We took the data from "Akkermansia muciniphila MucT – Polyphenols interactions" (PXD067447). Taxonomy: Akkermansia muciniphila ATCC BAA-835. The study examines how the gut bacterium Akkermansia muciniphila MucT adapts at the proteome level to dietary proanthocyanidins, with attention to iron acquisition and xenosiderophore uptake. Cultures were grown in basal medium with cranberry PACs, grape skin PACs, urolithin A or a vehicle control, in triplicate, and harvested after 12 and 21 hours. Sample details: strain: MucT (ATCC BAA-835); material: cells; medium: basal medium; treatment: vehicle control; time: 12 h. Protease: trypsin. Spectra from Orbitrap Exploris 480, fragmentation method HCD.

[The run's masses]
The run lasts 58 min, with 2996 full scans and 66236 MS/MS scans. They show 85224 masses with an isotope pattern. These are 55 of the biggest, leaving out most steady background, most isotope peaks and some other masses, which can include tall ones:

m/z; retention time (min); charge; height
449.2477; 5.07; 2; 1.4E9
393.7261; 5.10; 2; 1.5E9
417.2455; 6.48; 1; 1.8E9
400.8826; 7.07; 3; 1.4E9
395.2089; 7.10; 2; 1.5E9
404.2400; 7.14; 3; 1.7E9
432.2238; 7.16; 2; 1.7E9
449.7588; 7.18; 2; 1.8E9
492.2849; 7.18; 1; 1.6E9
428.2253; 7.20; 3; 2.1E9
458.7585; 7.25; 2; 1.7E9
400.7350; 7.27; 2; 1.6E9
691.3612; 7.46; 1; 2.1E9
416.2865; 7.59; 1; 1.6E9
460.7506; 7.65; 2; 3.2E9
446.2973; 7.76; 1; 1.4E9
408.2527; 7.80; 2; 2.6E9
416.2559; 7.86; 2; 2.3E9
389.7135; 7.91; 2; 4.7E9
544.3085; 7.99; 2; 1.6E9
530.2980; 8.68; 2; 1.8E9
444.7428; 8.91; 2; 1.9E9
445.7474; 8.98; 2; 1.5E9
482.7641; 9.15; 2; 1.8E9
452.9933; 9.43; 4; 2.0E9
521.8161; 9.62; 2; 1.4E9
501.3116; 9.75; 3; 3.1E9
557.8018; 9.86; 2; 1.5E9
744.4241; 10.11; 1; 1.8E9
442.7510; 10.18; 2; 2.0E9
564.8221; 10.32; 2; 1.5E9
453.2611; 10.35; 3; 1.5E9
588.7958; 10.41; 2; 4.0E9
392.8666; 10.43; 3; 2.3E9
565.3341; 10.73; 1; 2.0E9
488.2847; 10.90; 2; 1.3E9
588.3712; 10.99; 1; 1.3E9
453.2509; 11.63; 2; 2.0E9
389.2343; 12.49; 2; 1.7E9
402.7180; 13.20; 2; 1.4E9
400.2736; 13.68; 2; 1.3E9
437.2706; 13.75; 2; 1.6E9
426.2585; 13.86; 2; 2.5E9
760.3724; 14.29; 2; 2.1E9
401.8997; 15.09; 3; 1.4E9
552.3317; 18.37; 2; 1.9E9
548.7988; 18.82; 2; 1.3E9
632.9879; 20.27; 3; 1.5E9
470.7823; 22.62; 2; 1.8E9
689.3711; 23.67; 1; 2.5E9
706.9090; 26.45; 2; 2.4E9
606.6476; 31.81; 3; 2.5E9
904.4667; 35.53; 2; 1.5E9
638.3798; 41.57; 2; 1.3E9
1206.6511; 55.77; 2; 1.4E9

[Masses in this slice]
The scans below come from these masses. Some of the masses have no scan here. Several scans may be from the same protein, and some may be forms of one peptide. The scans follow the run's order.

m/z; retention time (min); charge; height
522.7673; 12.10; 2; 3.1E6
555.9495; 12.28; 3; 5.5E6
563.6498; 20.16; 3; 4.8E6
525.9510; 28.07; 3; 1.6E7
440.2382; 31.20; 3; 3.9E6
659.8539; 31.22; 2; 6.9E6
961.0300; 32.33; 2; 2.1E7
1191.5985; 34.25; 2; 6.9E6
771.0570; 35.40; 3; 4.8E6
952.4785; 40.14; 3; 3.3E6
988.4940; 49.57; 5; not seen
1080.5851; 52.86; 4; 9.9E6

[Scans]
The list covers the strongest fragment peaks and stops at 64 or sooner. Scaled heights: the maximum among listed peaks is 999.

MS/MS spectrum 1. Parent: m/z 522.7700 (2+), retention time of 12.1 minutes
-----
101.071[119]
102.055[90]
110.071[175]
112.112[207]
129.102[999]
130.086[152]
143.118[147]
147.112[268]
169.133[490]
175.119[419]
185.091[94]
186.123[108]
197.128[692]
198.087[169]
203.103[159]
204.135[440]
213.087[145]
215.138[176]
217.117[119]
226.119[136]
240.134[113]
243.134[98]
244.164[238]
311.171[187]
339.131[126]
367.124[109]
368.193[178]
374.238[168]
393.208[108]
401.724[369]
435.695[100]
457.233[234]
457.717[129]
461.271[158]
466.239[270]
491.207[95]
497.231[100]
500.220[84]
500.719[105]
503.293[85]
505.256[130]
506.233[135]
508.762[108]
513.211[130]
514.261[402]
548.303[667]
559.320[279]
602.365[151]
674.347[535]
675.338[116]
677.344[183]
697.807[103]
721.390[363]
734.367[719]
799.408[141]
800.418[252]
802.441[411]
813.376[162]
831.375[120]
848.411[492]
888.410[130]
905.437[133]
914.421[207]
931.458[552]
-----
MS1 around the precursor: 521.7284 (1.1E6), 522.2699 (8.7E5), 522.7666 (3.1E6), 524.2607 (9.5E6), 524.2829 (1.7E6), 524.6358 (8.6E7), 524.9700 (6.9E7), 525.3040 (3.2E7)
Fragment matches: -
Shortlist: unidentified

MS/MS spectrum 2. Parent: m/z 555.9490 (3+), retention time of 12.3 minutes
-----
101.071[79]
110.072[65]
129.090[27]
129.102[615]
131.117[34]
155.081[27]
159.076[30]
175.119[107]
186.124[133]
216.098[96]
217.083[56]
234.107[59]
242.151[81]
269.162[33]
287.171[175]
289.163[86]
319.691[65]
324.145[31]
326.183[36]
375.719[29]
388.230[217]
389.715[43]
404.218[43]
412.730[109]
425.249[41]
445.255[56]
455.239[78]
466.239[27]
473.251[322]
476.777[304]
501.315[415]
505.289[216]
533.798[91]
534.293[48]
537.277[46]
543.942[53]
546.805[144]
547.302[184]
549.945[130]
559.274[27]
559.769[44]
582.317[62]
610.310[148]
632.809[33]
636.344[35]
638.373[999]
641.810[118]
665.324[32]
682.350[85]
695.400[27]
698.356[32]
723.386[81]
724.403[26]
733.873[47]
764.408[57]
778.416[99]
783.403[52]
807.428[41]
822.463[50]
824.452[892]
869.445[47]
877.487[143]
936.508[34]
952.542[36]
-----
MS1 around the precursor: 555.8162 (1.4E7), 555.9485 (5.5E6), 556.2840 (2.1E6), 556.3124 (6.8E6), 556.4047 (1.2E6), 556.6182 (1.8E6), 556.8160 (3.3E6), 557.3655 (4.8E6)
Fragment matches:
682.350 → y6
783.403 → y7
641.810 → y11++
698.356 → y12++
733.873 → y13++
129.102 → y1-H2O
665.324 → y6-NH3
559.274 → y10-H2O++
559.769 → y10-NH3++
632.809 → y11-H2O++
101.071 → a1
549.945 → precursor-H2O+++
110.072 → Imm-H
Shortlist:
1) QAALFQSHTPHEATK: 90%
Likely co-fragmented peptide: TGKWHLVNR/2 at m/z 555.82, with b2 159.076, y1 175.119, b3 287.171, y2 289.163, y3 388.230, b4 473.251, y4 501.315, b5 610.310, y5 638.373, b7 822.463, y6 824.452, b8 936.508, y7 952.542

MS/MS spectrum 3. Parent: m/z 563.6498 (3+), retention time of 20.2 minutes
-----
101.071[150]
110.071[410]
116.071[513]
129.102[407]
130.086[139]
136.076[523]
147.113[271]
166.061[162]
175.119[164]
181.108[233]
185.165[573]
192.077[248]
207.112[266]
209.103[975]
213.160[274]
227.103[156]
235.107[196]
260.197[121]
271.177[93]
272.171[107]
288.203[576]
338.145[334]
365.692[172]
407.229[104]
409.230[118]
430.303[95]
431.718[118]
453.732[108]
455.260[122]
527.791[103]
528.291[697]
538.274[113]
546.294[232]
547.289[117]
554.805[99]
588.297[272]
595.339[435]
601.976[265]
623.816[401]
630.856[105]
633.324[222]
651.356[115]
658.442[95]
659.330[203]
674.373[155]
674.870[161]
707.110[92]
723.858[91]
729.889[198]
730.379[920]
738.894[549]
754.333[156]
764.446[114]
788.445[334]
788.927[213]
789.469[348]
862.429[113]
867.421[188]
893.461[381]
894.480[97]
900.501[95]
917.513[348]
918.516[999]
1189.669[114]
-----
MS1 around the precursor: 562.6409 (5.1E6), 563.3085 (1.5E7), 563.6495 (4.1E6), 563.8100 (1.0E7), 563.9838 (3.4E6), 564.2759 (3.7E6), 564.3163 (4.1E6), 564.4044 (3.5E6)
Fragment matches:
175.119 → y1
272.171 → y2
409.230 → y3
538.274 → y4
651.356 → y5
764.446 → y6
1189.669 → y10
595.339 → y10++
630.856 → y11++
674.373 → y12++
738.894 → y13++
213.160 → b2
729.889 → y13-H2O++
730.379 → y13-NH3++
185.165 → a2
110.071 → Imm-H
674.870 → y12++ isotope
Shortlist:
1) IVESAPAKELLEHPR: 99%

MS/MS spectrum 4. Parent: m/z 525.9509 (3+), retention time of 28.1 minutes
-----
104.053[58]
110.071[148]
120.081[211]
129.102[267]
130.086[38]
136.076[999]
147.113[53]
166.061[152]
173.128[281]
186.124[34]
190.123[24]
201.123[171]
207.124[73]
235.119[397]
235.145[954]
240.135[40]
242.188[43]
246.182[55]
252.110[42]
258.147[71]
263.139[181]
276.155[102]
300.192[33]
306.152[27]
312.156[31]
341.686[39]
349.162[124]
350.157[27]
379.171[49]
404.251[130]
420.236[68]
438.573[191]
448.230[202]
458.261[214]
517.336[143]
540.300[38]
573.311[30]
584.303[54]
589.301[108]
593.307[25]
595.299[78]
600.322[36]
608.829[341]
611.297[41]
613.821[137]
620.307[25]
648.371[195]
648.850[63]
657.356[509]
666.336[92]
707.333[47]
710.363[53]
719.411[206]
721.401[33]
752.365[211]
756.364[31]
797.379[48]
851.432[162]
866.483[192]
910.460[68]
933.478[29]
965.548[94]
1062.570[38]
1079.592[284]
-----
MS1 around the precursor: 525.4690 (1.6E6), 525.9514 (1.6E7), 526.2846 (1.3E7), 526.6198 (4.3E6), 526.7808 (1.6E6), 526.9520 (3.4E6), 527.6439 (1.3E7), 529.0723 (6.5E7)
Fragment matches:
147.113 → y1
276.155 → y2
404.251 → y3
517.336 → y4
648.371 → y5
719.411 → y6
866.483 → y7
965.548 → y8
1079.592 → y9
540.300 → y9++
608.829 → y10++
657.356 → y11++
438.573 → y11+++
263.139 → b2
611.297 → b5
306.152 → b5++
710.363 → b6
129.102 → y1-H2O
130.086 → y1-NH3
258.147 → y2-H2O
1062.570 → y9-NH3
600.322 → y10-NH3++
648.850 → y11-NH3++
910.460 → b8-H2O
235.145 → a2
207.124 → int. PH-CO
235.119 → int. PH
242.188 → int. LK
252.110 → int. HN
349.162 → int. PHN
448.230 → int. VPHN
595.299 → int. PHNVF
666.336 → int. PHNVFA
104.053 → Imm-M
110.071 → Imm-H
120.081 → Imm-F
136.076 → Imm-Y
Shortlist:
1) YVPHNVFAMLKEK: 99%

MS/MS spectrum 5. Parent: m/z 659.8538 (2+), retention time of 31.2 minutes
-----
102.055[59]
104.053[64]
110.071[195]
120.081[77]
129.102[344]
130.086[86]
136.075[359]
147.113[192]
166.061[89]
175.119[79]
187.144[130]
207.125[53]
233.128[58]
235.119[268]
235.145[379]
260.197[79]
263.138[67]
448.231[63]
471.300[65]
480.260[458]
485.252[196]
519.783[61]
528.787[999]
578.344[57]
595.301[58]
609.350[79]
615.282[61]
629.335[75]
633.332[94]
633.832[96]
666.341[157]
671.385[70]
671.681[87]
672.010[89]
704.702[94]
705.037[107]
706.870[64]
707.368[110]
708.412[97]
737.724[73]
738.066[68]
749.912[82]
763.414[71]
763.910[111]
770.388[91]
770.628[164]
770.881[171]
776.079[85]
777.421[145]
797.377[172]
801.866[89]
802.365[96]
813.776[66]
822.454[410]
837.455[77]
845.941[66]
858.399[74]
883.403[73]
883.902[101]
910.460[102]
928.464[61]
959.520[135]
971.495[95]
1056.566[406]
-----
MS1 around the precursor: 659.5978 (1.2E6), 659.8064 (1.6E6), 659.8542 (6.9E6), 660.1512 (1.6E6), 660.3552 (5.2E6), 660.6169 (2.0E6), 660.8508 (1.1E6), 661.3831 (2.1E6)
Relative to scan 4, the neutral mass is about 257.14 Da lighter. Recurring here: that scan's b2 and y1. Moved by the same mass, divided by the ion's charge: that scan's y4 to 260.197 (y2 here), y8 to 708.412 (y6 here), y9 to 822.454 (y7 here), y10++ to 480.260 (y8++ here), y11++ to 528.787 (y9++ here).
Fragment matches:
147.113 → y1
260.197 → y2
708.412 → y6
822.454 → y7
959.520 → y8
480.260 → y8++
1056.566 → y9
528.787 → y9++
263.138 → b2
928.464 → b8
129.102 → y1-H2O
130.086 → y1-NH3
910.460 → b8-H2O
235.145 → a2
207.125 → int. PH-CO
235.119 → int. PH
448.231 → int. VPHN
595.301 → int. PHNVF
666.341 → int. PHNVFA
104.053 → Imm-M
110.071 → Imm-H
120.081 → Imm-F
136.075 → Imm-Y
Shortlist:
1) YVPHNVFAMLK: 99%

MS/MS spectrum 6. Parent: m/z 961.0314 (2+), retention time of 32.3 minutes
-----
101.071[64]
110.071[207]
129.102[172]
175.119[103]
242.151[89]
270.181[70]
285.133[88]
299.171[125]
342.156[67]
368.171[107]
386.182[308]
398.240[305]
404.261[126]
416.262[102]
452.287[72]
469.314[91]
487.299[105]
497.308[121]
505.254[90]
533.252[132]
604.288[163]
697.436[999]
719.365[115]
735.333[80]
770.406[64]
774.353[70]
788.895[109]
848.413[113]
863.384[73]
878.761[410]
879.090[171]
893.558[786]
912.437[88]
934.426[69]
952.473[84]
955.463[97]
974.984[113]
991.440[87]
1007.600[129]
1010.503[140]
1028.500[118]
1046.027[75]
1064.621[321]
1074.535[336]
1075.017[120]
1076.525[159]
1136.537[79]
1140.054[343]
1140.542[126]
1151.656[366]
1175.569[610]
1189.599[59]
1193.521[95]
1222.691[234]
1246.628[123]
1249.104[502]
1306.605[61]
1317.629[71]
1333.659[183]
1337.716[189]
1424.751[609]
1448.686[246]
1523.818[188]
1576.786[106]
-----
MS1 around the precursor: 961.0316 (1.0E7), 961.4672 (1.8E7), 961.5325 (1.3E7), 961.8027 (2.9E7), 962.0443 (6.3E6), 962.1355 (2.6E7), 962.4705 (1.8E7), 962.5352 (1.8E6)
Fragment matches:
175.119 → y1
416.262 → y3
487.299 → y4
697.436 → y6
893.558 → y8
1007.600 → y9
1064.621 → y10
1151.656 → y11
1222.691 → y12
1337.716 → y13
1424.751 → y14
1523.818 → y15
270.181 → b3
398.240 → b4
497.308 → b5
770.406 → b8
1028.500 → b11
129.102 → a2
469.314 → a5
242.151 → int. IQ
299.171 → int. GIQ
101.071 → Imm-Q
Shortlist:
1) VGIQVSDASGNPVPLAQLR: 99%
Likely co-fragmented peptide: FTHFAMGAAGMALKDSGLDLEAEDKTR/3 at m/z 961.47, with b3 386.182, y3 404.261, b4 533.252, b5 604.288, y6 719.365, b6 735.333, y7 848.413, b8 863.384, b9 934.426, b10 991.440, y9 1076.525, y10 1189.599, b12 1193.521, y11 1246.628, b13 1306.605, y12 1333.659, y13 1448.686, y14 1576.786

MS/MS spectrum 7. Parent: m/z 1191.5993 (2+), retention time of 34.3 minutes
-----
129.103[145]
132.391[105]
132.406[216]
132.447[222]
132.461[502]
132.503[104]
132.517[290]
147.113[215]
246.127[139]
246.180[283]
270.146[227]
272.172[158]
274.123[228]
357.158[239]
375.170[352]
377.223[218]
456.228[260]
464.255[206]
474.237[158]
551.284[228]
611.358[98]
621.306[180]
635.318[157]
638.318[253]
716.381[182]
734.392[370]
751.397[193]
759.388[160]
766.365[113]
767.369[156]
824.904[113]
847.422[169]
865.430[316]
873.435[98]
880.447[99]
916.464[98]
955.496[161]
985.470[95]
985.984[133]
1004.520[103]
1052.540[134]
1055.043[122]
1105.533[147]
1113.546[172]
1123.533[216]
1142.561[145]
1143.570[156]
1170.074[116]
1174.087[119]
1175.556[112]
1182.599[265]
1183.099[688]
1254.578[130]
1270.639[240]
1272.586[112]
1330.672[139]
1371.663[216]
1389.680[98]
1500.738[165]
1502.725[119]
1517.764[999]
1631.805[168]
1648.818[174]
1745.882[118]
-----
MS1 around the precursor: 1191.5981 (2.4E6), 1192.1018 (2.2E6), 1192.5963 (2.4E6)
Fragment matches:
147.113 → y1
246.180 → y2
377.223 → y3
464.255 → y4
551.284 → y5
638.318 → y6
751.397 → y7
880.447 → y8
1052.540 → y10
1517.764 → y14
759.388 → y14++
1648.818 → y15
824.904 → y15++
1004.520 → y18++
1055.043 → y19++
274.123 → b2
375.170 → b3
474.237 → b4
621.306 → b5
734.392 → b6
865.430 → b7
1330.672 → b11
1631.805 → b14
916.464 → b16++
129.103 → y1-H2O
1500.738 → y14-NH3
357.158 → b3-H2O
456.228 → b4-H2O
716.381 → b6-H2O
847.422 → b7-H2O
246.127 → a2
1182.599 → precursor-H2O++
1183.099 → precursor-NH3++
Shortlist:
1) VC(+71.04)TVFLMPPRDTAELSSSMVK: 75%
2) something unlisted: 25%

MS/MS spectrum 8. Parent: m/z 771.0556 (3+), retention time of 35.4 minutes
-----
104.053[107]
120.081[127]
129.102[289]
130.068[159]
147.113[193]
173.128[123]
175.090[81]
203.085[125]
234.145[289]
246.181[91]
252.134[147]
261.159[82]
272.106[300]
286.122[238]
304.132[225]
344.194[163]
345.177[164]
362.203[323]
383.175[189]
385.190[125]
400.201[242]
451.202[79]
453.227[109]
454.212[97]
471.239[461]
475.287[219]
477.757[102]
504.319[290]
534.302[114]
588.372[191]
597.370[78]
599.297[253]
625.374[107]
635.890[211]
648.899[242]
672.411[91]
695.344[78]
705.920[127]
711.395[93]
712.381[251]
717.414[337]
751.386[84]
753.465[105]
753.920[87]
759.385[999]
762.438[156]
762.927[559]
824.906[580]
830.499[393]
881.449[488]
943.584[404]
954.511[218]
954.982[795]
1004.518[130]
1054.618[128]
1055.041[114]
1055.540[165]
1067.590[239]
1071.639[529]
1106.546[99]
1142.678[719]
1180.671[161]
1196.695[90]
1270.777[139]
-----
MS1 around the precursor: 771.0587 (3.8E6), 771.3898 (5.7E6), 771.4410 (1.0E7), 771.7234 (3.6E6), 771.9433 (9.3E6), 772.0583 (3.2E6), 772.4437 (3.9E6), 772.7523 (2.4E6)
Fragment matches:
147.113 → y1
246.181 → y2
759.385 → y14++
824.906 → y15++
881.449 → y16++
954.982 → y17++
1004.518 → y18++
1055.041 → y19++
1106.546 → y20++
203.085 → b2
304.132 → b3
129.102 → y1-H2O
286.122 → b3-H2O
385.190 → b4-H2O
175.090 → a2
451.202 → int. CTVF
104.053 → Imm-M
120.081 → Imm-F
1055.540 → y19++ isotope
Shortlist:
1) VCTVFLMPPRDTAELSSSMVK: 90%

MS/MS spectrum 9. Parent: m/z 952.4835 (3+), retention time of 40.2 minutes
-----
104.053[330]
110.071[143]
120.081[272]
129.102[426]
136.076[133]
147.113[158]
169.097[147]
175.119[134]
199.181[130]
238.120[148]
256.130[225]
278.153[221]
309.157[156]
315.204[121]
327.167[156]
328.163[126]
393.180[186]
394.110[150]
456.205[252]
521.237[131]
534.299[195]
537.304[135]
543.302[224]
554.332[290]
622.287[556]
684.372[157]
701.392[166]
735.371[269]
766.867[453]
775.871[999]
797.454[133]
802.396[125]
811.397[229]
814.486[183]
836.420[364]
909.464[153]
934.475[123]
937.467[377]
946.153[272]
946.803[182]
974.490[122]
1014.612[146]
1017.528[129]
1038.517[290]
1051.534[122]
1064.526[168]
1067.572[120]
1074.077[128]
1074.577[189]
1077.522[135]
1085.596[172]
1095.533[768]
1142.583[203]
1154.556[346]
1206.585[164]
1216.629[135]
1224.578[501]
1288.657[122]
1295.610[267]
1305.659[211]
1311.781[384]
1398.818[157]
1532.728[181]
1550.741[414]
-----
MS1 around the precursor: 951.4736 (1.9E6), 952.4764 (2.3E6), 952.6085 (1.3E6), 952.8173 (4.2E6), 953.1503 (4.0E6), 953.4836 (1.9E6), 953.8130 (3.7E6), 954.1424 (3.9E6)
Fragment matches:
147.113 → y1
278.153 → y2
393.180 → y3
521.237 → y4
622.287 → y5
735.371 → y6
836.420 → y7
937.467 → y8
1038.517 → y9
1095.533 → y10
1224.578 → y11
1295.610 → y12
1550.741 → y15
775.871 → y15++
811.397 → y16++
554.332 → b5
701.392 → b6
814.486 → b7
129.102 → y1-H2O
1077.522 → y10-H2O
1206.585 → y11-H2O
1532.728 → y15-H2O
766.867 → y15-H2O++
802.396 → y16-H2O++
537.304 → b5-NH3
684.372 → b6-NH3
797.454 → b7-NH3
1085.596 → b10-H2O
1216.629 → b11-H2O
1288.657 → b12-NH3
199.181 → a2
946.803 → precursor-NH3+++
169.097 → int. AP
238.120 → int. PGT-H2O
256.130 → int. PGT
327.167 → int. APGT
328.163 → int. NNV
104.053 → Imm-M
120.081 → Imm-F
Shortlist:
1) LLNNVFLSTTMAPGTAEGTTTITQDMK: 90%

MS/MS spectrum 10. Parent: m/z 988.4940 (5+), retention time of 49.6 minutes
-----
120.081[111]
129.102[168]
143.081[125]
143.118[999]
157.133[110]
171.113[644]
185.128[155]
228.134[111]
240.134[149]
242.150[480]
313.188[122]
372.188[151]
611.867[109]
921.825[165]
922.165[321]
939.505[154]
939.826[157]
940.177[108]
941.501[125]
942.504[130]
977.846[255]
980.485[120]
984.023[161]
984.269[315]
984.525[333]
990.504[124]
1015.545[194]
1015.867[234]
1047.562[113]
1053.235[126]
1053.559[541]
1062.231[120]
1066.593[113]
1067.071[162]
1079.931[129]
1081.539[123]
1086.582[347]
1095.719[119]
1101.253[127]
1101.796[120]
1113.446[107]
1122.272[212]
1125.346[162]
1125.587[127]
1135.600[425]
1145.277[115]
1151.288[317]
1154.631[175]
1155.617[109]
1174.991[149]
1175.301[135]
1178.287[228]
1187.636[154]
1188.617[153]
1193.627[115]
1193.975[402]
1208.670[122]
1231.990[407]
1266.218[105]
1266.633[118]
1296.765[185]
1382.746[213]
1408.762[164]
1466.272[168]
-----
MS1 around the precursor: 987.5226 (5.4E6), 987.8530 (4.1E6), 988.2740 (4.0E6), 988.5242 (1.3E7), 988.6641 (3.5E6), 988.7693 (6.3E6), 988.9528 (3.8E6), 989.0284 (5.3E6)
Fragment matches: -
Shortlist: no confident match

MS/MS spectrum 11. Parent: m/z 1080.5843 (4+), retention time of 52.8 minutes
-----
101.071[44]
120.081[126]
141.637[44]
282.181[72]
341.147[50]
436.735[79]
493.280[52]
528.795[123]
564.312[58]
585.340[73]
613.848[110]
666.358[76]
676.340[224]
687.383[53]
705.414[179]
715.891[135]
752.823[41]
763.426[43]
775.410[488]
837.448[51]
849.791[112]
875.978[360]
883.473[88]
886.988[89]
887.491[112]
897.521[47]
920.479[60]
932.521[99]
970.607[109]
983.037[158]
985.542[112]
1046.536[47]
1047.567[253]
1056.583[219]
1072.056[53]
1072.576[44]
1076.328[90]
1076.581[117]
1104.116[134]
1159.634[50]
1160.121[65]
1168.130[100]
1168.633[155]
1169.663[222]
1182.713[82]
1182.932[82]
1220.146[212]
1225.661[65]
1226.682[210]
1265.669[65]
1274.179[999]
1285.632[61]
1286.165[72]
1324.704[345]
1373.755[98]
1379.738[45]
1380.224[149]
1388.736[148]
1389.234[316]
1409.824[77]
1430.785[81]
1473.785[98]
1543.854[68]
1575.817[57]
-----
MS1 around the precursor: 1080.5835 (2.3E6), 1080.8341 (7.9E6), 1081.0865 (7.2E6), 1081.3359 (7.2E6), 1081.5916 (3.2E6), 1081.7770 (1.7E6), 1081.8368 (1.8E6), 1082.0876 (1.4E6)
Fragment matches: -
Shortlist: no peptide assigned

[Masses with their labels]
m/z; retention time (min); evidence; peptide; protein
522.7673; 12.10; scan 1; unlabelled; -
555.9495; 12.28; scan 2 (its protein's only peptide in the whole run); QAALFQSHTPHEATK; Uncharacterized protein (B2UMC0) (rests on one peptide)
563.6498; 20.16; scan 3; IVESAPAKELLEHPR; Oligopeptide/dipeptide ABC transporter, ATPase subunit (B2UMV6)
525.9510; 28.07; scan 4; YVPHNVFAMLKEK; coaD
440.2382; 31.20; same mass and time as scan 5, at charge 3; YVPHNVFAMLK; coaD
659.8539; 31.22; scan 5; YVPHNVFAMLK; coaD
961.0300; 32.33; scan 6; VGIQVSDASGNPVPLAQLR; Outer membrane autotransporter barrel domain protein (B2UPY9)
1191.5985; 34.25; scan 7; VC(+71.04)TVFLMPPRDTAELSSSMVK (uncertain); coaD, if the peptide is right
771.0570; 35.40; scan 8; VCTVFLMPPRDTAELSSSMVK; coaD
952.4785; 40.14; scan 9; LLNNVFLSTTMAPGTAEGTTTITQDMK; Outer membrane autotransporter barrel domain protein (B2UPY9)
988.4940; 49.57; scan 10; unlabelled; -
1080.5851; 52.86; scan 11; unlabelled; -

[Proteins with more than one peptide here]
- Scans 4, 5 and 8: 3 peptides of Phosphopantetheine adenylyltransferase (coaD, B2UMK0). These scans cover residues 114-134 and 149-161 of its 169 residues. Scan 7 may belong here too.
- Scans 6 and 9: 2 peptides of Outer membrane autotransporter barrel domain protein (Amuc_0687, B2UPY9). These scans cover residues 594-612 and 631-657 of its 1044 residues.